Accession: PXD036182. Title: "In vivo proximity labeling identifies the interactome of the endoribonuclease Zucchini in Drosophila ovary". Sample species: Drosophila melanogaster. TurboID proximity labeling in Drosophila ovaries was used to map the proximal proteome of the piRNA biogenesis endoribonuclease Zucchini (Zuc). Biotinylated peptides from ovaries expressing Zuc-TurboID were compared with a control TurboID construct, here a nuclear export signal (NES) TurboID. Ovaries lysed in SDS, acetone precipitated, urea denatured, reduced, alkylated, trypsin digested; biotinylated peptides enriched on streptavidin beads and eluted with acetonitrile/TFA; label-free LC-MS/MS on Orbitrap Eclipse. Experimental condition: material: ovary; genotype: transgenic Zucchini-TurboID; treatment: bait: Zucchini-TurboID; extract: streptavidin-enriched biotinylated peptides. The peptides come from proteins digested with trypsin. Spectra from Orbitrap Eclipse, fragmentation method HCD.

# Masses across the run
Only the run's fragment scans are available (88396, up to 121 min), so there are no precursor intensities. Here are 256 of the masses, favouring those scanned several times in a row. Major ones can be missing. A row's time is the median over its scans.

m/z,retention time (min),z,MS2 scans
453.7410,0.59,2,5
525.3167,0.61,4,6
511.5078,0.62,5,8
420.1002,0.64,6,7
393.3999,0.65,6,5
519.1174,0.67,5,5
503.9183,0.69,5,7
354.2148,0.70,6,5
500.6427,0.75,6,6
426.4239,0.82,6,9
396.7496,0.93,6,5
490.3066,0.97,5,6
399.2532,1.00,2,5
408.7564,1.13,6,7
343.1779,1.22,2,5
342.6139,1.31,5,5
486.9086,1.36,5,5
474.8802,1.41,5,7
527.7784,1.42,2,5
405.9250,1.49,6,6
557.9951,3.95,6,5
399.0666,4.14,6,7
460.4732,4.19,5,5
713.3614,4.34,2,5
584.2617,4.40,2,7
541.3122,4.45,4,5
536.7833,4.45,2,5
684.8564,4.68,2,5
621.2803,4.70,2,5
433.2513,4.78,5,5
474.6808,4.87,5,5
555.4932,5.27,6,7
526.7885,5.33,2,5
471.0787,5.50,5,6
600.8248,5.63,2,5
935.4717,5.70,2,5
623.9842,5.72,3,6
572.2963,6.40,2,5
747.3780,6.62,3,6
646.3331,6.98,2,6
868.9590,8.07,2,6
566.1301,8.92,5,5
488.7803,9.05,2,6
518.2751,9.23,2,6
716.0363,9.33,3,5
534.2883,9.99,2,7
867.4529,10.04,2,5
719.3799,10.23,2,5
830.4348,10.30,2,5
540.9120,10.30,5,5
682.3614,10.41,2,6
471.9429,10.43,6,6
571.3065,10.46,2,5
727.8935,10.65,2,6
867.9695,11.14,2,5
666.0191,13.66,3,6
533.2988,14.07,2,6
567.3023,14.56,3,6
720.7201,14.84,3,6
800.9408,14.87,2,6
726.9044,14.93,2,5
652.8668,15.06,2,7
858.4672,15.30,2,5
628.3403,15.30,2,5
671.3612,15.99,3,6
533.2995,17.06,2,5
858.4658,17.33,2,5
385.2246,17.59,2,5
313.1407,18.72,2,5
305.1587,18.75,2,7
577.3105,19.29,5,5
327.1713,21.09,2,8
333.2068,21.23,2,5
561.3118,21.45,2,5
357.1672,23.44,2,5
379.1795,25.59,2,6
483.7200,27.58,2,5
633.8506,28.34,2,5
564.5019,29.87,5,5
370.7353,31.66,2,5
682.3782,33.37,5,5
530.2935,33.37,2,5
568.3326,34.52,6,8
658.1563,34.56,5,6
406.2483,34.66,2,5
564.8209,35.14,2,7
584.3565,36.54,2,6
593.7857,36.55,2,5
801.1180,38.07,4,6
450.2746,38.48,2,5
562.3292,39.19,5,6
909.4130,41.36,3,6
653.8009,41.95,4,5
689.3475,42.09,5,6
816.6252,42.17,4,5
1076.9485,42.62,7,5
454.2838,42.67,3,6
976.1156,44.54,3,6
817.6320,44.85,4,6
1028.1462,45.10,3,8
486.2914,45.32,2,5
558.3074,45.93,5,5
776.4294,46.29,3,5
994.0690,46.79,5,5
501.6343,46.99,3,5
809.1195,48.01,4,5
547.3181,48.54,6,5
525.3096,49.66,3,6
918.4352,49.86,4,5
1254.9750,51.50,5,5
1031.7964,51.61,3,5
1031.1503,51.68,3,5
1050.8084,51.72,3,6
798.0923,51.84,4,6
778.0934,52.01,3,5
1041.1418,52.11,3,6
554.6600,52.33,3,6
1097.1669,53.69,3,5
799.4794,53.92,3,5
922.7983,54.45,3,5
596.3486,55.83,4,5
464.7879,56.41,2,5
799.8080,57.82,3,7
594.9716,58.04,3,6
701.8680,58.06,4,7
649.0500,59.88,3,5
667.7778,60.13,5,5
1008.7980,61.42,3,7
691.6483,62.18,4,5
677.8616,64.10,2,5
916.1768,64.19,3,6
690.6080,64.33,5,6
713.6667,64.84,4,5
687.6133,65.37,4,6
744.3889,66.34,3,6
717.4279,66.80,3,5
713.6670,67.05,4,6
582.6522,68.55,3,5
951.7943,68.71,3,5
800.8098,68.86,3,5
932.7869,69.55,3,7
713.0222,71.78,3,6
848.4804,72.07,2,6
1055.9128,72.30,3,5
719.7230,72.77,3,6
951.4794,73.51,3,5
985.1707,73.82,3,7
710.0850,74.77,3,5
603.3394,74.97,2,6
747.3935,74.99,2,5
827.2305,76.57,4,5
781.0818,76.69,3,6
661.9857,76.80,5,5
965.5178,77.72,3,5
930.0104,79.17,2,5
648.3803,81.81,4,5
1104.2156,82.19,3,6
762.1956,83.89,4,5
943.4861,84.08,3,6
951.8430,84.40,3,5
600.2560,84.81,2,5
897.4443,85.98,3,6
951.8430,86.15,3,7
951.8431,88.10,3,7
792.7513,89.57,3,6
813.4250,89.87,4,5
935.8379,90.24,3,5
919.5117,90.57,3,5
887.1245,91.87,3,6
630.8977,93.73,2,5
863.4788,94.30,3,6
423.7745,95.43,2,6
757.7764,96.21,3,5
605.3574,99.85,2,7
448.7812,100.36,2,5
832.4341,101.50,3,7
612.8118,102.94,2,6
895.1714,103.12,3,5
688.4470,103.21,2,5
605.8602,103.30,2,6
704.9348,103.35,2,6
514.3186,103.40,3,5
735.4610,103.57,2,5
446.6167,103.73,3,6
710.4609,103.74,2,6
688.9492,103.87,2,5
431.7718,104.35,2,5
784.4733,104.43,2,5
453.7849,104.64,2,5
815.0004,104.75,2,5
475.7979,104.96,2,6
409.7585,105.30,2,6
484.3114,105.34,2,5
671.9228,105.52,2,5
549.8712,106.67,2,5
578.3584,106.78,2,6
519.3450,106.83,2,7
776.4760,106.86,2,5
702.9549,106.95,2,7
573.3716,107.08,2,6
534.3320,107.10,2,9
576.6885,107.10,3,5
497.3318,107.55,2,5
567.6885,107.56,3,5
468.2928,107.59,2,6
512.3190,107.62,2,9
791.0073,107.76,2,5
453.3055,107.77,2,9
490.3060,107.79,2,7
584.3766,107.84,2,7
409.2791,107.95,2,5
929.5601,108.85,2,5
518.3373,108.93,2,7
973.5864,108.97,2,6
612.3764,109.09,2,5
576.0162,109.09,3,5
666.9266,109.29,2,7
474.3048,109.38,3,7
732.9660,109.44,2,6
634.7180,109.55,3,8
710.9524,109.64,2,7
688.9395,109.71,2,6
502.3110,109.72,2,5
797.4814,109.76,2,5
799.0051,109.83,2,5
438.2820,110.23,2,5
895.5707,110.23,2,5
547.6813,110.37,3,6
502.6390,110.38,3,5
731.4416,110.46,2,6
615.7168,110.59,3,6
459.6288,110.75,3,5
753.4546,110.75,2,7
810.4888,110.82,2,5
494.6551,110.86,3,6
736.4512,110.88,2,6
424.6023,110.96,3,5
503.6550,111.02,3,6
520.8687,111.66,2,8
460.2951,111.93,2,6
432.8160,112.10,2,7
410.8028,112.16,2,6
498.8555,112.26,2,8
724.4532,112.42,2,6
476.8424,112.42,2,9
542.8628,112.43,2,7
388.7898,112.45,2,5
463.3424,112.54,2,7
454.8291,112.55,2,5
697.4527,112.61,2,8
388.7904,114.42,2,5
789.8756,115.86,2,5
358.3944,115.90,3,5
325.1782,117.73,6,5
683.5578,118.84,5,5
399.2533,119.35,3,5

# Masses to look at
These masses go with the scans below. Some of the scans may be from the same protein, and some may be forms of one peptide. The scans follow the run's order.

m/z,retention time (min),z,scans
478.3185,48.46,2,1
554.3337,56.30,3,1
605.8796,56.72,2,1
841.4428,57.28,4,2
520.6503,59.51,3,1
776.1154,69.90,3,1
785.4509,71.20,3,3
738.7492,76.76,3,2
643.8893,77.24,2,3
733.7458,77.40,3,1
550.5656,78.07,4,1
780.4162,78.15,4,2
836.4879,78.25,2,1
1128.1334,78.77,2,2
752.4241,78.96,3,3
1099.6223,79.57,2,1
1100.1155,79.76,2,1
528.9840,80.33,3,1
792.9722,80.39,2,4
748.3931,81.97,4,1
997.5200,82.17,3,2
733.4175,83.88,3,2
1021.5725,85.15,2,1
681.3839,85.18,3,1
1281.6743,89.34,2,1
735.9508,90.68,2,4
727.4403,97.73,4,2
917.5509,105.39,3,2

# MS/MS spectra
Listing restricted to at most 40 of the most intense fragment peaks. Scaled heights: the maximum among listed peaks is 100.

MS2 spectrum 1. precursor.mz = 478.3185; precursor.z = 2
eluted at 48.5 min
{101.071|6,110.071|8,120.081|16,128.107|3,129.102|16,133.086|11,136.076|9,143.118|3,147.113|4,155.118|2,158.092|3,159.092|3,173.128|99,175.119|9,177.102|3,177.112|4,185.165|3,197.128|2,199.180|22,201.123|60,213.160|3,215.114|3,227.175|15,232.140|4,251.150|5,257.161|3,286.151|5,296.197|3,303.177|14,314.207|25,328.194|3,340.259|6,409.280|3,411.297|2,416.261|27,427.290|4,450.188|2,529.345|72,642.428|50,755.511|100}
Annotated peaks:
y1 +R: 175.119
y2 +G: 232.140
y3 +A: 303.177
y4 +L: 416.261
y5 +L: 529.345
y6 +I: 642.428
y7 +L: 755.511
b2 +TV: 201.123
b3 +L: 314.207
b4 +I: 427.290
y1-NH3: 158.092
y2-NH3: 215.114
y3-NH3: 286.151
b3-H2O: 296.197
b4-H2O: 409.280
a2: 173.128
int. VL-CO: 185.165
int. LI-CO: 199.180
int. VL: 213.160
int. LI: 227.175
int. LIL: 340.259
int. ILLA: 411.297
Proposed sequence: TVLILLAGR
Assignment confidence: 0.99

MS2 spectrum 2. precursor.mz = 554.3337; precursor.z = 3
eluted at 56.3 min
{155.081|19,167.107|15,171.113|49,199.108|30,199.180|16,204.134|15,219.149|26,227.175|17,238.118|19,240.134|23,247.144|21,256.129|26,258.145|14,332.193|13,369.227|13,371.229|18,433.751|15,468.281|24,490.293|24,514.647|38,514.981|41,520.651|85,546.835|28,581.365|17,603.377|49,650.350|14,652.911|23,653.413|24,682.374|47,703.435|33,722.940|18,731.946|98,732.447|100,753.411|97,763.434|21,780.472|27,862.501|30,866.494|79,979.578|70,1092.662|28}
Annotated peaks:
y2 +GK: 204.134
y3 +Q: 332.193
y6 +GRH: 682.374
y7 +A: 753.411
y8 +L: 866.494
y8^2+: 433.751
y9 +L: 979.578
y9^2+: 490.293
y10 +I: 1092.662
y10^2+: 546.835
y11^2+ +L: 603.377
y12^2+ +V: 652.911
y13^2+ +T: 703.435
y14^2+ +G: 731.946
y15^2+ +P: 780.472
y15^3+: 520.651
b2 +TP: 199.108
b3 +G: 256.129
y14-H2O^2+: 722.940
b3-H2O: 238.118
a2: 171.113
int. PG: 155.081
int. LI-CO: 199.180
int. LI: 227.175
int. GTV-H2O: 240.134
int. GTV: 258.145
int. GTVL: 371.229
int. PGTVL: 468.281
int. PGTVLI: 581.365
y12^2+ iso1: 653.413
y14^2+ iso1: 732.447
Proposed sequence: TPGTVLILLAGRHQGK
Assignment confidence: 0.99

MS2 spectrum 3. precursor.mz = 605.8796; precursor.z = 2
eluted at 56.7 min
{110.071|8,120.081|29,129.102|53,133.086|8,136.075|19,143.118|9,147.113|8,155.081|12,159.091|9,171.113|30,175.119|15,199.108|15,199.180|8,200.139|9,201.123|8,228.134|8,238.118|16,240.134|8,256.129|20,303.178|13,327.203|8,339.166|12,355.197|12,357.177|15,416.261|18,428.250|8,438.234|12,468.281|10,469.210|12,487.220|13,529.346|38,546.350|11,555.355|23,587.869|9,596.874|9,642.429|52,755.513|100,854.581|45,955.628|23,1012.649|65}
Relative to scan 1, the neutral mass is about 255.12 Da heavier. Recurring here: scan 1's y1, y3, y4, y5, y6 and y7.
Annotated peaks:
y1 +R: 175.119
y3 +AG: 303.178
y4 +L: 416.261
y5 +L: 529.346
y6 +I: 642.429
y7 +L: 755.513
y8 +V: 854.581
y9 +T: 955.628
y10 +G: 1012.649
y11^2+ +P: 555.355
b2 +TP: 199.108
b3 +G: 256.129
b4 +T: 357.177
y11-H2O^2+: 546.350
b3-H2O: 238.118
b4-H2O: 339.166
b5-H2O: 438.234
a2: 171.113
a3: 228.134
prec-H2O^2+: 596.874
int. PG: 155.081
int. TV: 201.123
int. PGTV: 355.197
int. PGTVL: 468.281
Proposed sequence: TPGTVLILLAGR
Assignment confidence: 0.99

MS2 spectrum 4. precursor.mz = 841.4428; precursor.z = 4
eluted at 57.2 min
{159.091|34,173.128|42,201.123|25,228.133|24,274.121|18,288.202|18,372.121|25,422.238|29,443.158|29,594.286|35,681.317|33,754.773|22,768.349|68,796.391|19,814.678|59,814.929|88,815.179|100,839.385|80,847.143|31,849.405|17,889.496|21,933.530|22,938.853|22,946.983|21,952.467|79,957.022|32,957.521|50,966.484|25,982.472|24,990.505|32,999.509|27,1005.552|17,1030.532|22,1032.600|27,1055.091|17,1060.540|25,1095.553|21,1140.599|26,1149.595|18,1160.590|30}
Annotated peaks:
y4: 422.238
y6 +GN[+0.9840]: 594.286
y7 +S: 681.317
y8 +S: 768.349
y9 +A: 839.385
y10 +L: 952.467
y30^3+: 1030.532
b9: 933.530
b10 +V: 1032.600
b18^2+: 957.022
b19^2+ +P: 1005.552
b22^2+ +SNS: 1149.595
y2-NH3: 201.123
b22-H2O^2+: 1140.599
b18^2+ iso1: 957.521
Proposed sequence: VSSALSKLFVYGALKYGQPSNSILASSGN[+0.9840]GFAK
Assignment confidence: 0.85

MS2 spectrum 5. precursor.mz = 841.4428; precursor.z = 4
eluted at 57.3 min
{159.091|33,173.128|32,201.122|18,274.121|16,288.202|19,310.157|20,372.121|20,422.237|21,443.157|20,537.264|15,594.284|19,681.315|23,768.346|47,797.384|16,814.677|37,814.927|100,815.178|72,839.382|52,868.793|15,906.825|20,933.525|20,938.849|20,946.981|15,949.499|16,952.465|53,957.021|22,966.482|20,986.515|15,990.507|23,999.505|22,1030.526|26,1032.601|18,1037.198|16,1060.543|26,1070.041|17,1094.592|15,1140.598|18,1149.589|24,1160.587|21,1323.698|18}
The same precursor as scan 4 and at about the same time. Recurring here: that scan's b10, b18^2+, y4, y6, y7, y8, y9 and y10.
Annotated peaks:
y4: 422.237
y5 +N[+0.9840]: 537.264
y6 +G: 594.284
y7 +S: 681.315
y8 +S: 768.346
y9 +A: 839.382
y10 +L: 952.465
b9: 933.525
b10 +V: 1032.601
b18^2+: 957.021
y2-NH3: 201.122
b22-H2O^2+: 1140.598
Proposed sequence: VSSALSKLFVYGALKYGQPSNSILASSGN[+0.9840]GFAK
Assignment confidence: 0.90

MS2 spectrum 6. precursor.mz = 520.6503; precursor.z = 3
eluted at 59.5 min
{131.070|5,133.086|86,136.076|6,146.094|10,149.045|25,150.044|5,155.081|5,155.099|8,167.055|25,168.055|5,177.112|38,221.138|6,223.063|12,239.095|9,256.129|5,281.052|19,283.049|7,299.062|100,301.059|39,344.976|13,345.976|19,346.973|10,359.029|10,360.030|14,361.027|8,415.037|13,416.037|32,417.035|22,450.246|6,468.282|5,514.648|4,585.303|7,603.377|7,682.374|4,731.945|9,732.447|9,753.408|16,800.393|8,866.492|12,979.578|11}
Compared with scan 2, this peptide measures about 101.05 Da lighter. Shared peaks include scan 2's y6, y7, y8, y9, y11^2+ and y14^2+. Shifted by that mass: scan 2's b3 to 155.081 (b2 here).
Annotated peaks:
y6: 682.374
y7 +A: 753.408
y8 +L: 866.492
y9 +L: 979.578
y11^2+ +LI: 603.377
y14^2+ +GTV: 731.945
b2 +PG: 155.081
b3 +T: 256.129
b5 +VL: 468.282
prec-H2O^3+: 514.648
y14^2+ iso1: 732.447
Proposed sequence: PGTVLILLAGRHQGK
Assignment confidence: 0.90

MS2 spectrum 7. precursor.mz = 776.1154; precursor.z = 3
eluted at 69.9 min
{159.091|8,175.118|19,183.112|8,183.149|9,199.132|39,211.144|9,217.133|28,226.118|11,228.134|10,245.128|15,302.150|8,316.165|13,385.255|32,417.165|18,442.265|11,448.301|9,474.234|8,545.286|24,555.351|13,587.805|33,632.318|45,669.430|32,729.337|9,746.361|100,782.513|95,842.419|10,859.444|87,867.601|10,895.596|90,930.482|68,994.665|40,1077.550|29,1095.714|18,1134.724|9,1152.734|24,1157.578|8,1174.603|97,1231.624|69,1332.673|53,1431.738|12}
Annotated peaks:
y1 +R: 175.118
y3 +PL: 385.255
y4 +C[+57.0215]: 545.286
y5 +S: 632.318
y6 +N: 746.361
y7 +L: 859.444
y8 +A: 930.482
y9 +F: 1077.550
y10 +P: 1174.603
y10^2+: 587.805
y11 +G: 1231.624
y12 +T: 1332.673
y13 +V: 1431.738
b7: 669.430
b8 +L: 782.513
b9 +L: 895.596
b9^2+: 448.301
b10 +V: 994.665
b11 +T: 1095.714
b12 +G: 1152.734
y6-NH3: 729.337
y7-NH3: 842.419
y10-NH3: 1157.578
b2-NH3: 211.144
b12-H2O: 1134.724
a9: 867.601
int. PF-CO: 217.133
int. LN: 228.134
int. PF: 245.128
int. GPF: 302.150
int. PFA: 316.165
Proposed sequence: KVLASGLLLVTGPFALNSC[+57.0215]PLR
Assignment confidence: 0.99

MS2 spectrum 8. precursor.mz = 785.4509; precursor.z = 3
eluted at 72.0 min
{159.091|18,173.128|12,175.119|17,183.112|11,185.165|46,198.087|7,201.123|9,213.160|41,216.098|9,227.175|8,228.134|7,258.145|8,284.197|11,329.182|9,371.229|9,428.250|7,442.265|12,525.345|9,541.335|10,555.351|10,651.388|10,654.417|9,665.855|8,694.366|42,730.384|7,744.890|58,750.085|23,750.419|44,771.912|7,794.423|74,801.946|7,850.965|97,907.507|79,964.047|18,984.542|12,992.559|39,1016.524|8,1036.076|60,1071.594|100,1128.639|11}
Annotated peaks:
y1 +R: 175.119
y11^2+: 665.855
y12^2+ +G: 694.366
y13^2+ +T: 744.890
y14^2+ +V: 794.423
y15^2+ +L: 850.965
y16^2+ +L: 907.507
y17^2+ +L: 964.047
y18^2+ +G: 992.559
y19^2+ +S: 1036.076
y20^2+ +A: 1071.594
b2 +VL: 213.160
b3 +A: 284.197
b4 +S: 371.229
b5 +G: 428.250
b6 +L: 541.335
b7 +L: 654.417
a2: 185.165
int. VT-CO: 173.128
int. VT-H2O: 183.112
int. ASG-H2O: 198.087
int. VT: 201.123
int. ASG: 216.098
int. LL: 227.175
int. LN: 228.134
int. SGL: 258.145
int. LASG: 329.182
Proposed sequence: VLASGLLLVTGPFALNSC[+57.0215]PLRR
Assignment confidence: 0.99

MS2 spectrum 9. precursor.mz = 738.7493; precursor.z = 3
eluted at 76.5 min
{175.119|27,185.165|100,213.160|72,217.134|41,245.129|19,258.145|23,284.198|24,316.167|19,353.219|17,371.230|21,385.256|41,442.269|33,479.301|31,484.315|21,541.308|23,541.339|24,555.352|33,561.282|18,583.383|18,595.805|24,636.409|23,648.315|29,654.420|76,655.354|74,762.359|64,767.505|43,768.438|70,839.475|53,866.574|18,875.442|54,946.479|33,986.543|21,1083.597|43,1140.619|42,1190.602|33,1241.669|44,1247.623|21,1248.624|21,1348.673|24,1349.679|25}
Compared with scan 8, the neutral mass is about 140.10 Da lighter. The peaks in common include scan 8's b2, b3, b4, b6, b7 and y1. Moved by the same mass, divided by the ion's charge: scan 8's y11^2+ to 595.805 (y10^2+ here).
Annotated peaks:
y1 +R: 175.119
y4 +C[+57.0215]P[+15.9949]L: 561.282
y5 +S: 648.315
y6 +N: 762.359
y7 +L: 875.442
y8 +A: 946.479
y10 +PF: 1190.602
y10^2+: 595.805
y11 +G: 1247.623
y12 +T: 1348.673
b2 +VL: 213.160
b3 +A: 284.198
b4 +S: 371.230
b6 +GL: 541.339
b7 +L: 654.420
b8 +L: 767.505
b9 +V: 866.574
b4-H2O: 353.219
b7-H2O: 636.409
a2: 185.165
int. PF-CO: 217.134
int. PF: 245.129
int. SGL: 258.145
int. PFA: 316.167
y11 iso1: 1248.624
y12 iso1: 1349.679
Proposed sequence: VLASGLLLVTGPFALNSC[+57.0215]P[+15.9949]LR
Assignment confidence: 0.70

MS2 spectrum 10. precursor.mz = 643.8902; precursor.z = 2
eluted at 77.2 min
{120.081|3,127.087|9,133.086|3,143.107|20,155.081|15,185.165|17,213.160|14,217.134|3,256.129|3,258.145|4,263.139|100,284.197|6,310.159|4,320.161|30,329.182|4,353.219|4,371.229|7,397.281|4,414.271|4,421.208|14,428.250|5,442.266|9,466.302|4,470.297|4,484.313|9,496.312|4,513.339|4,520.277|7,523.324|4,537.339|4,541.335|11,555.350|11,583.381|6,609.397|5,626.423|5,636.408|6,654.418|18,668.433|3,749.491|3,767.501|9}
Against scan 8, this peptide measures about 1067.57 Da lighter. Shared peaks include that scan's b2, b3, b4, b5, b6 and b7.
Annotated peaks:
y2 +PF: 263.139
y3 +G: 320.161
y4 +T: 421.208
y5 +V: 520.277
b2 +VL: 213.160
b3 +A: 284.197
b4 +S: 371.229
b5 +G: 428.250
b6 +L: 541.335
b7 +L: 654.418
b8 +L: 767.501
b4-H2O: 353.219
b6-H2O: 523.324
b7-H2O: 636.408
b8-H2O: 749.491
a2: 185.165
a6: 513.339
a7: 626.423
int. GP-CO: 127.087
int. GP: 155.081
int. TGP: 256.129
int. SGL: 258.145
int. LASG: 329.182
int. GLLL: 397.281
immonium F: 120.081
Proposed sequence: VLASGLLLVTGPF
Assignment confidence: 0.99

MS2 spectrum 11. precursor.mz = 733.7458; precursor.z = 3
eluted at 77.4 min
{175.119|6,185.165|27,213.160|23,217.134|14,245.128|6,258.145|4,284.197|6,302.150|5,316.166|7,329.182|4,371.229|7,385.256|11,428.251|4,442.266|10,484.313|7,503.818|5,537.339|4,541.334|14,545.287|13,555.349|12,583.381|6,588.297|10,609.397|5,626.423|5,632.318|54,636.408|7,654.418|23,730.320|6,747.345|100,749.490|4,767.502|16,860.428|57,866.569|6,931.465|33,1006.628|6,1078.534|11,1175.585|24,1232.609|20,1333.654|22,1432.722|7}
Compared with scan 7, the neutral mass is about 127.11 Da lighter. The peaks in common include that scan's y1, y3, y4 and y5.
Annotated peaks:
y1 +R: 175.119
y3 +PL: 385.256
y4 +C[+57.0215]: 545.287
y5 +S: 632.318
y6 +N[+0.9840]: 747.345
y7 +L: 860.428
y8 +A: 931.465
y9 +F: 1078.534
y10 +P: 1175.585
y10^2+: 588.297
y11 +G: 1232.609
y12 +T: 1333.654
y13 +V: 1432.722
b2 +VL: 213.160
b3 +A: 284.197
b4 +S: 371.229
b5 +G: 428.251
b6 +L: 541.334
b7 +L: 654.418
b8 +L: 767.502
b9 +V: 866.569
y6-NH3: 730.320
b7-H2O: 636.408
b8-H2O: 749.490
b11-H2O: 1006.628
a2: 185.165
a7: 626.423
int. PF-CO: 217.134
int. PF: 245.128
int. SGL: 258.145
int. GPF: 302.150
int. PFA: 316.166
int. LASG: 329.182
Proposed sequence: VLASGLLLVTGPFALN[+0.9840]SC[+57.0215]PLR
Assignment confidence: 0.99

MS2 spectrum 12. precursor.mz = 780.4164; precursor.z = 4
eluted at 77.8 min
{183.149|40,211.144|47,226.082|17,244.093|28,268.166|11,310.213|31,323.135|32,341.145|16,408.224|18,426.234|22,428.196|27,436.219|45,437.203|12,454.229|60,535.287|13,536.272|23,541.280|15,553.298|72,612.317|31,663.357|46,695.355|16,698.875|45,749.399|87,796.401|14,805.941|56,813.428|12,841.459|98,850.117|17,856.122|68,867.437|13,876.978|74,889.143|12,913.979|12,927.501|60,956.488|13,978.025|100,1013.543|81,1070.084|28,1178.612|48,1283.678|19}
Annotated peaks:
y11^2+: 663.357
y12^2+ +A: 698.875
y13^2+ +T: 749.399
y14^2+ +L: 805.941
y15^2+ +A: 841.459
y16^2+ +A: 876.978
y17^2+ +T: 927.501
y18^2+ +T: 978.025
y19^2+ +A: 1013.543
y20^2+ +L: 1070.084
y22^2+ +GC[+57.0215]: 1178.612
y24^2+ +PL: 1283.678
y24^3+: 856.122
y25^3+ +V: 889.143
b2 +EN: 244.093
b3 +P: 341.145
b4 +L: 454.229
b5 +V: 553.298
b2-H2O: 226.082
b3-H2O: 323.135
b4-H2O: 436.219
b4-NH3: 437.203
b5-H2O: 535.287
b5-NH3: 536.272
a4: 426.234
int. PL-CO: 183.149
int. PL: 211.144
int. PLG: 268.166
int. PLV: 310.213
int. PLGC[+57.0215]: 428.196
int. PLGC[+57.0215]L: 541.280
int. PLGC[+57.0215]LA: 612.317
Proposed sequence: ENPLVPLGC[+57.0215]LATTAALTAGLYNFRTGNRK
Assignment confidence: 0.99

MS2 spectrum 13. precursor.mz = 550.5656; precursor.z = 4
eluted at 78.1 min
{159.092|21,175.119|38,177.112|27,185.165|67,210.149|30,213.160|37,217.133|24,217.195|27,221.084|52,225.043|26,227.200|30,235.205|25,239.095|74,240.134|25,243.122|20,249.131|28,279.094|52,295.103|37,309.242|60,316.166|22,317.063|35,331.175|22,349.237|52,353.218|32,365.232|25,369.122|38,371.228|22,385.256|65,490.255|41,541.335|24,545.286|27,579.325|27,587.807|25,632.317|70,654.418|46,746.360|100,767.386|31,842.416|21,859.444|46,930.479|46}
Annotated peaks:
y1 +R: 175.119
y3 +PL: 385.256
y4 +C[+57.0215]: 545.286
y5 +S: 632.317
y6 +N: 746.360
y7 +L: 859.444
y8 +A: 930.479
y10^2+ +PF: 587.807
b2 +VL: 213.160
b4 +AS: 371.228
b6 +GL: 541.335
b7 +L: 654.418
y7-NH3: 842.416
b4-H2O: 353.218
a2: 185.165
int. PFA: 316.166
Proposed sequence: VLASGLLLVTGPFALNSC[+57.0215]PLR via the M+1 peak
Assignment confidence: 0.99

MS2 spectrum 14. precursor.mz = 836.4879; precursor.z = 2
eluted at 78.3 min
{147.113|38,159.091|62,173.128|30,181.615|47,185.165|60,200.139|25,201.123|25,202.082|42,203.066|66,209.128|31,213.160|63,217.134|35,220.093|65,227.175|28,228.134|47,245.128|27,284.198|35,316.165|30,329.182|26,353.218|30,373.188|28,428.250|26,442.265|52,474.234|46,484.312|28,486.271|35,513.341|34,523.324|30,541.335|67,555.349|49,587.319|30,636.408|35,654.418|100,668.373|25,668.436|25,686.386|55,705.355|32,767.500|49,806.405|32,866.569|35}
Compared with scan 10, the neutral mass is about 385.20 Da heavier. The peaks in common include that scan's b2, b3, b5, b6, b7 and b8. Shifted by that mass: scan 10's y3 to 705.355 (y7 here), y4 to 806.405 (y8 here).
Annotated peaks:
y2 +NS: 220.093
y7: 705.355
y8 +T: 806.405
b2 +VL: 213.160
b3 +A: 284.198
b5 +SG: 428.250
b6 +L: 541.335
b7 +L: 654.418
b8 +L: 767.500
b9 +V: 866.569
y2-H2O: 202.082
y2-NH3: 203.066
b4-H2O: 353.218
b6-H2O: 523.324
b7-H2O: 636.408
a2: 185.165
a6: 513.341
int. VT-CO: 173.128
int. LN-CO: 200.139
int. VT: 201.123
int. PF-CO: 217.134
int. LL: 227.175
int. LN: 228.134
int. PF: 245.128
int. PFA: 316.165
int. LASG: 329.182
int. GPFA: 373.188
Proposed sequence: VLASGLLLVTGPFALNS
Assignment confidence: 0.99

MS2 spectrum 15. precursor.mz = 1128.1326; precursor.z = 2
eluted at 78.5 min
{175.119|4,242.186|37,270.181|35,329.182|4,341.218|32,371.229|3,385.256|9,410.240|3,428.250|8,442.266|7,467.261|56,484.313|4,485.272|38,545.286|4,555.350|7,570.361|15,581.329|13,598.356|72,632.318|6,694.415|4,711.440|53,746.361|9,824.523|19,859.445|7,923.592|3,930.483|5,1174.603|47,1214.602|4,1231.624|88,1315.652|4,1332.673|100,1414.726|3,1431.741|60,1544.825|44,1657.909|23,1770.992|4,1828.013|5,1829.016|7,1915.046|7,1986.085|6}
Compared with scan 11, the neutral mass is about 56.04 Da heavier. The peaks in common include scan 11's y1, y3, y4 and y5. Shifted by that mass: that scan's y10 to 1231.624 (y11 here).
Annotated peaks:
y1 +R: 175.119
y3 +PL: 385.256
y4 +C[+57.0215]: 545.286
y5 +S: 632.318
y6 +N: 746.361
y7 +L: 859.445
y8 +A: 930.483
y10 +PF: 1174.603
y11 +G: 1231.624
y12 +T: 1332.673
y13 +V: 1431.741
y14 +L: 1544.825
y15 +L: 1657.909
y16 +L: 1770.992
y17 +G: 1828.013
y18 +S: 1915.046
y19 +A: 1986.085
b2 +[+57.0215]-VL: 270.181
b3 +A: 341.218
b4 +S: 428.250
b5 +G: 485.272
b6 +L: 598.356
b7 +L: 711.440
b8 +L: 824.523
b9 +V: 923.592
y11-NH3: 1214.602
y12-NH3: 1315.652
y13-NH3: 1414.726
b4-H2O: 410.240
b5-H2O: 467.261
a2: 242.186
a6: 570.361
int. LASG: 329.182
int. SGLL: 371.229
y17 iso1: 1829.016
Proposed sequence: [+57.0215]-VLASGLLLVTGPFALNSC[+57.0215]PLR
Assignment confidence: 0.70

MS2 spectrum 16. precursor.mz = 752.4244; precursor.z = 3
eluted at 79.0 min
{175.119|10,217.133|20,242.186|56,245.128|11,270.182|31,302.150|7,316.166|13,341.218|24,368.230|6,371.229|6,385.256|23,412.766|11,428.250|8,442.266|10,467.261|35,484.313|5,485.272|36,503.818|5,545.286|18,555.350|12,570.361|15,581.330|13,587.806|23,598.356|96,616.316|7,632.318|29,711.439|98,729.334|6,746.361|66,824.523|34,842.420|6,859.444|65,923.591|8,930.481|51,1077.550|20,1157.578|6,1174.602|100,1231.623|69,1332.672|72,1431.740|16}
Against scan 11, the neutral mass is about 56.04 Da heavier. Recurring here: scan 11's y1, y3, y4 and y5. Moved by the same mass, divided by the ion's charge: scan 11's y10 to 1231.623 (y11 here), y10^2+ to 616.316 (y11^2+ here).
Annotated peaks:
y1 +R: 175.119
y3 +PL: 385.256
y4 +C[+57.0215]: 545.286
y5 +S: 632.318
y6 +N: 746.361
y7 +L: 859.444
y8 +A: 930.481
y9 +F: 1077.550
y10 +P: 1174.602
y10^2+: 587.806
y11 +G: 1231.623
y11^2+: 616.316
y12 +T: 1332.672
y13 +V: 1431.740
b2 +[+57.0215]-VL: 270.182
b3 +A: 341.218
b4 +S: 428.250
b5 +G: 485.272
b6 +L: 598.356
b7 +L: 711.439
b8 +L: 824.523
b9 +V: 923.591
y3-NH3: 368.230
y6-NH3: 729.334
y7-NH3: 842.420
y10-NH3: 1157.578
b5-H2O: 467.261
a2: 242.186
a6: 570.361
int. PF-CO: 217.133
int. PF: 245.128
int. GPF: 302.150
int. PFA: 316.166
int. SGLL: 371.229
Proposed sequence: [+57.0215]-VLASGLLLVTGPFALNSC[+57.0215]PLR
Assignment confidence: 0.70

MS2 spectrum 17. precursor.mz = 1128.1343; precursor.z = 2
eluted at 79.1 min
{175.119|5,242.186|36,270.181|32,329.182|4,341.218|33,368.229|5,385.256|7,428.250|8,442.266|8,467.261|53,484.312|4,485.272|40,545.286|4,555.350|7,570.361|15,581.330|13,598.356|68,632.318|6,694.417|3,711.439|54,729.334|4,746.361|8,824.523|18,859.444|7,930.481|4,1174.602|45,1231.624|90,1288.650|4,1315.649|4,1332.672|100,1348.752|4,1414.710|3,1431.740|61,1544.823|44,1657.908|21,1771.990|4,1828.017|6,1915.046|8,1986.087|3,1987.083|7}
Compared with scan 11, this peptide measures about 56.04 Da heavier. Shared peaks include that scan's y1, y3, y4 and y5. Shifted by that mass: that scan's y10 to 1231.624 (y11 here).
Annotated peaks:
y1 +R: 175.119
y3 +PL: 385.256
y4 +C[+57.0215]: 545.286
y5 +S: 632.318
y6 +N: 746.361
y7 +L: 859.444
y8 +A: 930.481
y10 +PF: 1174.602
y11 +G: 1231.624
y12 +T: 1332.672
y13 +V: 1431.740
y14 +L: 1544.823
y15 +L: 1657.908
y17 +GL: 1828.017
y18 +S: 1915.046
y19 +A: 1986.087
b2 +[+57.0215]-VL: 270.181
b3 +A: 341.218
b4 +S: 428.250
b5 +G: 485.272
b6 +L: 598.356
b7 +L: 711.439
b8 +L: 824.523
y3-NH3: 368.229
y6-NH3: 729.334
y12-NH3: 1315.649
y13-NH3: 1414.710
b5-H2O: 467.261
a2: 242.186
a6: 570.361
int. LASG: 329.182
y19 iso1: 1987.083
Proposed sequence: [+57.0215]-VLASGLLLVTGPFALNSC[+57.0215]PLR
Assignment confidence: 0.70

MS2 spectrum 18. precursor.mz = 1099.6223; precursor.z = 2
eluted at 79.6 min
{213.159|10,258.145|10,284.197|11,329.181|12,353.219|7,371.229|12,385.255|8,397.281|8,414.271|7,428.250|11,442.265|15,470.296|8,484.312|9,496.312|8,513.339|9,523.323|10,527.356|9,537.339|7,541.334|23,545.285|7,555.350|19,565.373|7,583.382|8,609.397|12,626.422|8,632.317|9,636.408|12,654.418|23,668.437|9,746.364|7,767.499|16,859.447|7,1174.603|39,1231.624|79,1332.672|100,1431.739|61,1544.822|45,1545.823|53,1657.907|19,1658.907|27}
Compared with scan 11, the neutral mass is about 0.99 Da lighter. Recurring here: scan 11's b4, b5, b6, b7, b8, y3, y4 and y5. Moved by the same mass: that scan's y6 to 746.364, y7 to 859.447, y10 to 1174.603, y11 to 1231.624, y12 to 1332.672.
Annotated peaks:
y3 +PLR: 385.255
y4 +C[+57.0215]: 545.285
y5 +S: 632.317
y6 +N: 746.364
y7 +L: 859.447
y10 +PFA: 1174.603
y11 +G: 1231.624
y12 +T: 1332.672
y13 +V: 1431.739
y14 +L: 1544.822
y15 +L: 1657.907
b2 +VL: 213.159
b3 +A: 284.197
b4 +S: 371.229
b5 +G: 428.250
b6 +L: 541.334
b7 +L: 654.418
b8 +L: 767.499
b4-H2O: 353.219
b6-H2O: 523.323
b7-H2O: 636.408
a6: 513.339
a7: 626.422
int. SGL: 258.145
int. LASG: 329.181
int. GLLL: 397.281
y14 iso1: 1545.823
y15 iso1: 1658.907
Proposed sequence: VLASGLLLVTGPFALNSC[+57.0215]PLR
Assignment confidence: 0.99

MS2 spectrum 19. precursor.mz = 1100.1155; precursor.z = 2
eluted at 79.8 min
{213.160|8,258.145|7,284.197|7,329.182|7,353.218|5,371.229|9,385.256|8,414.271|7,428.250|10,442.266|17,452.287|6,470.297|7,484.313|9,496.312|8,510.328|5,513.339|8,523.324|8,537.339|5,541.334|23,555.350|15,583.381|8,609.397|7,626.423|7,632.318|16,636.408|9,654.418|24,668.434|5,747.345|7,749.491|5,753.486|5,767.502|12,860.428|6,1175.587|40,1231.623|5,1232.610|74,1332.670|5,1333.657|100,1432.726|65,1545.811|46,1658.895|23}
The same neutral mass as scan 11, in a different charge state, but 2 min later. Shared peaks include that scan's y3, y5, y6, y7, y10, y11, y12 and y13.
Annotated peaks:
y3 +PLR: 385.256
y5 +SC[+57.0215]: 632.318
y6 +N[+0.9840]: 747.345
y7 +L: 860.428
y10 +PFA: 1175.587
y11 +G: 1232.610
y12 +T: 1333.657
y13 +V: 1432.726
y14 +L: 1545.811
y15 +L: 1658.895
b2 +VL: 213.160
b3 +A: 284.197
b4 +S: 371.229
b5 +G: 428.250
b6 +L: 541.334
b7 +L: 654.418
b8 +L: 767.502
b4-H2O: 353.218
b6-H2O: 523.324
b7-H2O: 636.408
b8-H2O: 749.491
a6: 513.339
a7: 626.423
int. SGL: 258.145
int. LASG: 329.182
Proposed sequence: VLASGLLLVTGPFALN[+0.9840]SC[+57.0215]PLR
Assignment confidence: 0.99

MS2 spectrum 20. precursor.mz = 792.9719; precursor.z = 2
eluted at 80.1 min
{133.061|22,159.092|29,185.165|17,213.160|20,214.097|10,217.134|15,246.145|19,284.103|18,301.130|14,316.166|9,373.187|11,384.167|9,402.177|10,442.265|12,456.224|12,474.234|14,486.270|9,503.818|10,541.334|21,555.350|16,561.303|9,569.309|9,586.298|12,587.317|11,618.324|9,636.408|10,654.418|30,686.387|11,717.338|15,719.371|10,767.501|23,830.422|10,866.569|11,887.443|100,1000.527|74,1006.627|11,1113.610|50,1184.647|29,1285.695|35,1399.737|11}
Against scan 14, this peptide measures about 87.03 Da lighter. Shared peaks include scan 14's b2, b6, b7, b8 and b9. Moved by the same mass: that scan's y2 to 133.061 (y1 here), y7 to 618.324 (y6 here), y8 to 719.371 (y7 here).
Annotated peaks:
y1 +N: 133.061
y2 +L: 246.145
y5 +PFA: 561.303
y6 +G: 618.324
y7 +T: 719.371
b2 +VL: 213.160
b6: 541.334
b7 +L: 654.418
b8 +L: 767.501
b9 +V: 866.569
b7-H2O: 636.408
b11-H2O: 1006.627
a2: 185.165
int. PFA: 316.166
int. GPFA: 373.187
Proposed sequence: VLASGLLLVTGPFALN
Assignment confidence: 0.99

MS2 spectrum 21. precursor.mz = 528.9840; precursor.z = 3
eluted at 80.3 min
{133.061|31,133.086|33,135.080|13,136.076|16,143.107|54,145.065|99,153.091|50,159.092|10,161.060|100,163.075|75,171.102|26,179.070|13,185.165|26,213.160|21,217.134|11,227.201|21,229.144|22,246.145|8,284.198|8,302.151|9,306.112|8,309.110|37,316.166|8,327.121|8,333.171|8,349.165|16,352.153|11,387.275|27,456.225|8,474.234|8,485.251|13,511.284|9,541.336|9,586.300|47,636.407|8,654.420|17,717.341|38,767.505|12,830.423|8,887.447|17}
The same neutral mass as scan 20, at another charge and at about the same time. Shared peaks include scan 20's b2, b6, b7, b8, y1 and y2.
Annotated peaks:
y1 +N: 133.061
y2 +L: 246.145
b2 +VL: 213.160
b3 +A: 284.198
b6 +SGL: 541.336
b7 +L: 654.420
b8 +L: 767.505
b7-H2O: 636.407
a2: 185.165
Proposed sequence: VLASGLLLVTGPFALN
Assignment confidence: 0.90

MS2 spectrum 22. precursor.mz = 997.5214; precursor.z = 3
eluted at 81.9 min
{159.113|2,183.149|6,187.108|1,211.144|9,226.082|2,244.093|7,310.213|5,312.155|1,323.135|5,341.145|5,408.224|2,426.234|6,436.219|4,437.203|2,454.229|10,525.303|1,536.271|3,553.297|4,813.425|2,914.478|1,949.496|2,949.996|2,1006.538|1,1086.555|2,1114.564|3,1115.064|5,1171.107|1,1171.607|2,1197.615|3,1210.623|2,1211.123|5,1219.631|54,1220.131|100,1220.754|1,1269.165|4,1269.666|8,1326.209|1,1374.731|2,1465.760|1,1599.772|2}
Against scan 12, the neutral mass is about 128.09 Da lighter. The peaks in common include that scan's b2, b3, b4 and b5. Shifted by that mass, divided by the ion's charge: that scan's y19^2+ to 949.496 (y18^2+ here), y22^2+ to 1114.564 (y21^2+ here), y24^2+ to 1219.631 (y23^2+ here).
Annotated peaks:
y10: 1197.615
y18^2+: 949.496
y21^2+ +GC[+57.0215]L: 1114.564
y22^2+ +L: 1171.107
y23^2+ +P: 1219.631
y24^2+ +V: 1269.165
b2 +EN: 244.093
b3 +P: 341.145
b4 +L: 454.229
b5 +V: 553.297
y13-NH3: 1465.760
y23-H2O^2+: 1210.623
y23-NH3^2+: 1211.123
b2-H2O: 226.082
b3-H2O: 323.135
b4-H2O: 436.219
b4-NH3: 437.203
b5-NH3: 536.271
a4: 426.234
a5: 525.303
int. PL-CO: 183.149
int. PL: 211.144
int. PLV: 310.213
y18^2+ iso1: 949.996
y21^2+ iso1: 1115.064
y22^2+ iso1: 1171.607
y23^2+ iso1: 1220.131
y24^2+ iso1: 1269.666
Proposed sequence: ENPLVPLGC[+57.0215]LATTAALTAGLYNFRTGNR
Assignment confidence: 0.90

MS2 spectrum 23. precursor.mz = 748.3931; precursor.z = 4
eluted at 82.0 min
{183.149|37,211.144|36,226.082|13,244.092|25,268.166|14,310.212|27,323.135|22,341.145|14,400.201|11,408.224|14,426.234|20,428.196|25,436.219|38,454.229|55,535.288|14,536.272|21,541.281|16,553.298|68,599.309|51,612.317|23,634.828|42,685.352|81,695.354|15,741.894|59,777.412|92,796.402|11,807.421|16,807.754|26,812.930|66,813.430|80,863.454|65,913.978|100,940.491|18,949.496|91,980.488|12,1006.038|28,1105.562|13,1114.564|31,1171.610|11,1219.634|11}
The same neutral mass as scan 22, in a different charge state and at about the same time. The peaks in common include that scan's b2, b3, b4, b5, y18^2+, y21^2+ and y23^2+.
Annotated peaks:
y10^2+: 599.309
y11^2+ +A: 634.828
y12^2+ +T: 685.352
y13^2+ +L: 741.894
y14^2+ +A: 777.412
y15^2+ +A: 812.930
y16^2+ +T: 863.454
y17^2+ +T: 913.978
y18^2+ +A: 949.496
y19^2+ +L: 1006.038
y21^2+ +GC[+57.0215]: 1114.564
y23^2+ +PL: 1219.634
y23^3+: 813.430
b2 +EN: 244.092
b3 +P: 341.145
b4 +L: 454.229
b5 +V: 553.298
b9: 980.488
y18-H2O^2+: 940.491
y21-H2O^2+: 1105.562
b2-H2O: 226.082
b3-H2O: 323.135
b4-H2O: 436.219
b5-H2O: 535.288
b5-NH3: 536.272
a4: 426.234
int. PL-CO: 183.149
int. PL: 211.144
int. PLG: 268.166
int. PLV: 310.212
int. PLGC[+57.0215]: 428.196
int. PLGC[+57.0215]L: 541.281
int. PLGC[+57.0215]LA: 612.317
Proposed sequence: ENPLVPLGC[+57.0215]LATTAALTAGLYNFRTGNR
Assignment confidence: 0.99

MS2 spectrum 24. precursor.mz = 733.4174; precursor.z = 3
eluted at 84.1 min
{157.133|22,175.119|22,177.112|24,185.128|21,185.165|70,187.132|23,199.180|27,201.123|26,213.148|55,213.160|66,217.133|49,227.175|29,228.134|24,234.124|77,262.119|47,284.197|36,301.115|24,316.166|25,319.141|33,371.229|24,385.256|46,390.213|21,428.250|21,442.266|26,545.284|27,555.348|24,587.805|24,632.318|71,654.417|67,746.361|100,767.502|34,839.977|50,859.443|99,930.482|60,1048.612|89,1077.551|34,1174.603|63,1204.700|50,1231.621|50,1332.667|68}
The same neutral mass as scan 18, in a different charge state, but 4 min later. Shared peaks include that scan's y3, y4, y5, y6, y7, y10, y11 and y12.
Annotated peaks:
y1 +R: 175.119
y3 +PL: 385.256
y4 +C[+57.0215]: 545.284
y5 +S: 632.318
y6 +N: 746.361
y7 +L: 859.443
y8 +A: 930.482
y9 +F: 1077.551
y10 +P: 1174.603
y10^2+: 587.805
y11 +G: 1231.621
y12 +T: 1332.667
b2 +VL: 213.160
b3 +A: 284.197
b4 +S: 371.229
b5 +G: 428.250
b7 +LL: 654.417
b8 +L: 767.502
a2: 185.165
int. LA-CO: 157.133
int. LA: 185.128
int. LL-CO: 199.180
int. VT: 201.123
int. LL: 227.175
int. LN: 228.134
int. PFA: 316.166
Proposed sequence: VLASGLLLVTGPFALNSC[+57.0215]PLR
Assignment confidence: 0.99

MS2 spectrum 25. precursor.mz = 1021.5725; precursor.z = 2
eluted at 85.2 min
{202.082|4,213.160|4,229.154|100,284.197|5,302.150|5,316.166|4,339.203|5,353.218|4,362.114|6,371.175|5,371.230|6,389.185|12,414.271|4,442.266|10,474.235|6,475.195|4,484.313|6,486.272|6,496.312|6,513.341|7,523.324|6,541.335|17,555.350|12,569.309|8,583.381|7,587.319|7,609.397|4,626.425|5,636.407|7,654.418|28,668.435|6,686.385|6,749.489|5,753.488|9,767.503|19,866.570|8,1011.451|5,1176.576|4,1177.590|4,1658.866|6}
Compared with scan 18, the neutral mass is about 156.10 Da lighter. The peaks in common include scan 18's b2, b3, b4, b6, b7 and b8. Shifted by that mass: that scan's y3 to 229.154 (y2 here), y4 to 389.185 (y3 here), y12 to 1176.576 (y11 here).
Annotated peaks:
y2 +PL: 229.154
y3 +C[+57.0215]: 389.185
y11: 1176.576
b2 +VL: 213.160
b3 +A: 284.197
b4 +S: 371.230
b6 +GL: 541.335
b7 +L: 654.418
b8 +L: 767.503
b9 +V: 866.570
y3-H2O: 371.175
b4-H2O: 353.218
b6-H2O: 523.324
b7-H2O: 636.407
b8-H2O: 749.489
a6: 513.341
a7: 626.425
int. NS: 202.082
int. GPF: 302.150
int. PFA: 316.166
int. NSC[+57.0215]: 362.114
int. LNSC[+57.0215]: 475.195
Proposed sequence: VLASGLLLVTGPFALNSC[+57.0215]PL
Assignment confidence: 0.90

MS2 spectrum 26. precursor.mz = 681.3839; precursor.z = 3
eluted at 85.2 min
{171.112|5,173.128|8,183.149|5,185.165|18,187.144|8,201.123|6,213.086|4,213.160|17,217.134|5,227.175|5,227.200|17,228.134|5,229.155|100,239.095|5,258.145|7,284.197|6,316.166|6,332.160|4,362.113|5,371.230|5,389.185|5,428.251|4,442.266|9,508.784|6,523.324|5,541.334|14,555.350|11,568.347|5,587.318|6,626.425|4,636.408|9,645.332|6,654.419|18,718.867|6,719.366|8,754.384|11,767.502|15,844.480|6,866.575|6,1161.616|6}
The same neutral mass as scan 25, at another charge and at about the same time. Shared peaks include scan 25's b3, b4, b6, b7, b8, b9, y2 and y3.
Annotated peaks:
y2 +PL: 229.155
y3 +C[+57.0215]: 389.185
b2 +VL: 213.160
b3 +A: 284.197
b4 +S: 371.230
b5 +G: 428.251
b6 +L: 541.334
b7 +L: 654.419
b8 +L: 767.502
b9 +V: 866.575
b6-H2O: 523.324
b7-H2O: 636.408
a2: 185.165
a7: 626.425
int. GL: 171.112
int. VT-CO: 173.128
int. VT: 201.123
int. LL: 227.175
int. LN: 228.134
int. SGL: 258.145
int. PFA: 316.166
int. NSC[+57.0215]: 362.113
Proposed sequence: VLASGLLLVTGPFALNSC[+57.0215]PL
Assignment confidence: 0.99

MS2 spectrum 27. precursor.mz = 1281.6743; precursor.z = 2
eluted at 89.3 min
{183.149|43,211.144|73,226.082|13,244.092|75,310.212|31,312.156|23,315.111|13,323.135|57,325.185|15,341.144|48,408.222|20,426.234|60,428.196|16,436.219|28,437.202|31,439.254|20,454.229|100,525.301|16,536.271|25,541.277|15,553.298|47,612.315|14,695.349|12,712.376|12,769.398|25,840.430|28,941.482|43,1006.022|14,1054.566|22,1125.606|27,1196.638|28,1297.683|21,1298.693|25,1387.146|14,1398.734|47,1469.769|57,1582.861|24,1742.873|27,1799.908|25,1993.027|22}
Relative to scan 22, the neutral mass is about 428.21 Da lighter. The peaks in common include that scan's b2, b3, b4 and b5. Shifted by that mass: scan 22's y10 to 769.398 (y6 here).
Annotated peaks:
y5: 712.376
y6 +G: 769.398
y7 +A: 840.430
y8 +T: 941.482
y9 +L: 1054.566
y10 +A: 1125.606
y11 +A: 1196.638
y12 +T: 1297.683
y13 +T: 1398.734
y14 +A: 1469.769
y15 +L: 1582.861
y16 +C[+57.0215]: 1742.873
y17 +G: 1799.908
b2 +EN: 244.092
b3 +P: 341.144
b4 +L: 454.229
b5 +V: 553.298
y5-NH3: 695.349
y19-NH3: 1993.027
b2-H2O: 226.082
b3-H2O: 323.135
b4-H2O: 436.219
b4-NH3: 437.202
b5-NH3: 536.271
a4: 426.234
a5: 525.301
int. PL-CO: 183.149
int. PL: 211.144
int. PLV: 310.212
int. NPL: 325.185
int. PLGC[+57.0215]: 428.196
int. PLGC[+57.0215]L: 541.277
int. PLGC[+57.0215]LA: 612.315
y12 iso1: 1298.693
Proposed sequence: ENPLVPLGC[+57.0215]LATTAALTAGLYNFR
Assignment confidence: 0.99

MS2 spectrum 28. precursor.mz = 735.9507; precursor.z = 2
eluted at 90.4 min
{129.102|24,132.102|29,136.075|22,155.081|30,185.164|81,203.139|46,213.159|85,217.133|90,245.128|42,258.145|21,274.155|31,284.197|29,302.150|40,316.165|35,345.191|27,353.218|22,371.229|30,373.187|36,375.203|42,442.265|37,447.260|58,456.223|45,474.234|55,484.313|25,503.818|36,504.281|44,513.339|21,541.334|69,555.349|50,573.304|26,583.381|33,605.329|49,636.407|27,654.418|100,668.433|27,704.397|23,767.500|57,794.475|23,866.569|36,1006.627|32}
Against scan 20, this peptide measures about 114.04 Da lighter. Shared peaks include scan 20's b2, b6, b7, b8 and b9. Moved by the same mass: that scan's y2 to 132.102 (y1 here), y5 to 447.260 (y4 here), y6 to 504.281 (y5 here), y7 to 605.329 (y6 here).
Annotated peaks:
y1 +L: 132.102
y2 +A: 203.139
y4 +PF: 447.260
y5 +G: 504.281
y6 +T: 605.329
y7 +V: 704.397
b2 +VL: 213.159
b3 +A: 284.197
b4 +S: 371.229
b6 +GL: 541.334
b7 +L: 654.418
b8 +L: 767.500
b9 +V: 866.569
b4-H2O: 353.218
b7-H2O: 636.407
b11-H2O: 1006.627
a2: 185.164
a6: 513.339
int. GP: 155.081
int. PF-CO: 217.133
int. PF: 245.128
int. SGL: 258.145
int. GPF: 302.150
int. PFA: 316.165
int. GPFA: 373.187
Proposed sequence: VLASGLLLVTGPFAL
Assignment confidence: 0.99

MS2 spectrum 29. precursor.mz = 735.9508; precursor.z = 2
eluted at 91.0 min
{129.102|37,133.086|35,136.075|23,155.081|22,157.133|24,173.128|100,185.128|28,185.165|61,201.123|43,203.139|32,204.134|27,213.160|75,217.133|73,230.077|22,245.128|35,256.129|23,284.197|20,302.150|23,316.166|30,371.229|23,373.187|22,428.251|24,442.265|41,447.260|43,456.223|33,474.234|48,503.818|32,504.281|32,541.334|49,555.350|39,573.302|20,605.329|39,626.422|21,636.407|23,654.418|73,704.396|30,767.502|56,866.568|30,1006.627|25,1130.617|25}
Same precursor as scan 28. Shared peaks include that scan's b7, b8, b9, y2, y4, y5, y6 and y7.
Annotated peaks:
y2 +AL: 203.139
y4 +PF: 447.260
y5 +G: 504.281
y6 +T: 605.329
y7 +V: 704.396
b2 +VL: 213.160
b3 +A: 284.197
b4 +S: 371.229
b5 +G: 428.251
b6 +L: 541.334
b7 +L: 654.418
b8 +L: 767.502
b9 +V: 866.568
y2-H2O: 185.128
b7-H2O: 636.407
b11-H2O: 1006.627
a2: 185.165
a7: 626.422
int. GP: 155.081
int. VT-CO: 173.128
int. VT: 201.123
int. PF-CO: 217.133
int. PF: 245.128
int. TGP: 256.129
int. GPF: 302.150
int. PFA: 316.166
int. GPFA: 373.187
Proposed sequence: VLASGLLLVTGPFAL
Assignment confidence: 0.99

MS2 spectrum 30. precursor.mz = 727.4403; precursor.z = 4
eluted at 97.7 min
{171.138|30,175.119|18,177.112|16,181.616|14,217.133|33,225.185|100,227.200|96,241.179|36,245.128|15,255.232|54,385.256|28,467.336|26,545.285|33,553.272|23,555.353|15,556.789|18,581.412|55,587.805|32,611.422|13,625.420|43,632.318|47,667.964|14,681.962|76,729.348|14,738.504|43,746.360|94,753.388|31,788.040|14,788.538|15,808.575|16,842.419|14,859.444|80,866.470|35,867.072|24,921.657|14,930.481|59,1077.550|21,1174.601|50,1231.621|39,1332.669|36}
Relative to scan 7, the neutral mass is about 580.41 Da heavier. Shared peaks include scan 7's y6, y7, y8, y9, y10, y10^2+, y11 and y12. Moved by the same mass, divided by the ion's charge: scan 7's b9^2+ to 738.504 (b14^2+ here).
Annotated peaks:
y1 +R: 175.119
y3 +PL: 385.256
y4 +C[+57.0215]: 545.285
y5 +S: 632.318
y6 +N: 746.360
y7 +L: 859.444
y8 +A: 930.481
y9 +F: 1077.550
y10 +P: 1174.601
y10^2+: 587.805
y11 +G: 1231.621
y12 +T: 1332.669
b5: 581.412
b7 +KV: 808.575
b8 +L: 921.657
b12^2+: 625.420
b13^2+ +L: 681.962
b14^2+ +L: 738.504
b15^2+ +V: 788.040
b17^2+ +TG: 867.072
y7-NH3: 842.419
int. PF-CO: 217.133
int. PF: 245.128
b15^2+ iso1: 788.538
Proposed sequence: RVVLLKVLASGLLLVTGPFALNSC[+57.0215]PLR
Assignment confidence: 0.99

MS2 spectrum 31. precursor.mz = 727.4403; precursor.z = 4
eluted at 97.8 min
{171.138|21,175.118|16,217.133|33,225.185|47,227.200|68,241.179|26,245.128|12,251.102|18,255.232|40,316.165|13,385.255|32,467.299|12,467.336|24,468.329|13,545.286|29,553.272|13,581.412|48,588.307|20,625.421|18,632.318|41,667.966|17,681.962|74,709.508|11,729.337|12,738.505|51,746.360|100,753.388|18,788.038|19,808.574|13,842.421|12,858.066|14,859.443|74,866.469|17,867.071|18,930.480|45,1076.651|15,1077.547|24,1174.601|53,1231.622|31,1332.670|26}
Same precursor as scan 30 and at about the same time. Recurring here: that scan's y5, y6, y7, y8, y9, y10, y11 and y12.
Annotated peaks:
y1 +R: 175.118
y3 +PL: 385.255
y4 +C[+57.0215]: 545.286
y5 +S: 632.318
y6 +N: 746.360
y7 +L: 859.443
y8 +A: 930.480
y9 +F: 1077.547
y10 +P: 1174.601
y11 +G: 1231.622
y12 +T: 1332.670
b4: 468.329
b5 +L: 581.412
b6 +K: 709.508
b7 +V: 808.574
b12^2+: 625.421
b13^2+ +L: 681.962
b14^2+ +L: 738.505
b15^2+ +V: 788.038
b17^2+ +TG: 867.071
y6-NH3: 729.337
y7-NH3: 842.421
b17-H2O^2+: 858.066
int. PF-CO: 217.133
int. PF: 245.128
int. PFA: 316.165
Proposed sequence: RVVLLKVLASGLLLVTGPFALNSC[+57.0215]PLR
Assignment confidence: 0.99

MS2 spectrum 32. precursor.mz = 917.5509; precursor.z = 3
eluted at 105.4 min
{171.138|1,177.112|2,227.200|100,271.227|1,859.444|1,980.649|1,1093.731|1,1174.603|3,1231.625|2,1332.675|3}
Compared with scan 30, this peptide measures about 156.10 Da lighter. The peaks in common include scan 30's y7, y10, y11 and y12.
Annotated peaks:
y7: 859.444
y10 +PFA: 1174.603
y11 +G: 1231.625
y12 +T: 1332.675
b10: 980.649
b11 +L: 1093.731
Proposed sequence: VVLLKVLASGLLLVTGPFALNSC[+57.0215]PLR
Assignment confidence: 0.60

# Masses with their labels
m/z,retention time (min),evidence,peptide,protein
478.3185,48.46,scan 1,TVLILLAGR,RpL6
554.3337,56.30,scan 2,TPGTVLILLAGRHQGK,RpL6
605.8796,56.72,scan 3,TPGTVLILLAGR,RpL6
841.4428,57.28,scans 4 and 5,VSSALSKLFVYGALKYGQPSNSILASSGN[+0.9840]GFAK,Tina-1
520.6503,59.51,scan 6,PGTVLILLAGRHQGK,RpL6
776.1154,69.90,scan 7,KVLASGLLLVTGPFALNSC[+57.0215]PLR,RpL6
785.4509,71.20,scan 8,VLASGLLLVTGPFALNSC[+57.0215]PLRR,RpL6
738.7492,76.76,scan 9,VLASGLLLVTGPFALNSC[+57.0215]P[+15.9949]LR (uncertain),"RpL6, if the peptide is right"
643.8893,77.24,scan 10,VLASGLLLVTGPF,RpL6
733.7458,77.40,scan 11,VLASGLLLVTGPFALN[+0.9840]SC[+57.0215]PLR,RpL6
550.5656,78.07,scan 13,VLASGLLLVTGPFALNSC[+57.0215]PLR via the M+1 peak,RpL6
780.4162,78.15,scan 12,ENPLVPLGC[+57.0215]LATTAALTAGLYNFRTGNRK,RE16337p (Q9VXH4)
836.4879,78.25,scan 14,VLASGLLLVTGPFALNS,RpL6
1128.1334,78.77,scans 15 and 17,[+57.0215]-VLASGLLLVTGPFALNSC[+57.0215]PLR (uncertain),"RpL6, if the peptide is right"
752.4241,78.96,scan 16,[+57.0215]-VLASGLLLVTGPFALNSC[+57.0215]PLR (uncertain),"RpL6, if the peptide is right"
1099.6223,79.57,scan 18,VLASGLLLVTGPFALNSC[+57.0215]PLR,RpL6
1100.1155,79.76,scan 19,VLASGLLLVTGPFALN[+0.9840]SC[+57.0215]PLR,RpL6
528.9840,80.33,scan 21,VLASGLLLVTGPFALN,RpL6
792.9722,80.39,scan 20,VLASGLLLVTGPFALN,RpL6
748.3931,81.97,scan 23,ENPLVPLGC[+57.0215]LATTAALTAGLYNFRTGNR,RE16337p (Q9VXH4)
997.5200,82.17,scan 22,ENPLVPLGC[+57.0215]LATTAALTAGLYNFRTGNR,RE16337p (Q9VXH4)
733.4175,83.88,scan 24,VLASGLLLVTGPFALNSC[+57.0215]PLR,RpL6
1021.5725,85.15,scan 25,VLASGLLLVTGPFALNSC[+57.0215]PL,RpL6
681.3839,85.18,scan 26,VLASGLLLVTGPFALNSC[+57.0215]PL,RpL6
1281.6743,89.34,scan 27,ENPLVPLGC[+57.0215]LATTAALTAGLYNFR,RE16337p (Q9VXH4)
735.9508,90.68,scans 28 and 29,VLASGLLLVTGPFAL,RpL6
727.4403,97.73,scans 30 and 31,RVVLLKVLASGLLLVTGPFALNSC[+57.0215]PLR,RpL6
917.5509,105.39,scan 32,VVLLKVLASGLLLVTGPFALNSC[+57.0215]PLR (uncertain),"RpL6, if the peptide is right"

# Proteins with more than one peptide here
- Scans 1, 2, 3, 6, 7, 8, 10, 11, 13, 14, 18, 19, 20, 21, 24, 25, 26, 28, 29, 30 and 31: 13 peptides of Large ribosomal subunit protein eL6 (RpL6, Q9V9W3). These scans cover residues 115-158 of its 262 residues. Scans 9, 15, 16, 17 and 32 may belong here too.
- Scans 12, 22, 23 and 27: 3 peptides of RE16337p (Dmel\CG9921, Q9VXH4). These scans cover residues 42-70 of its 102 residues.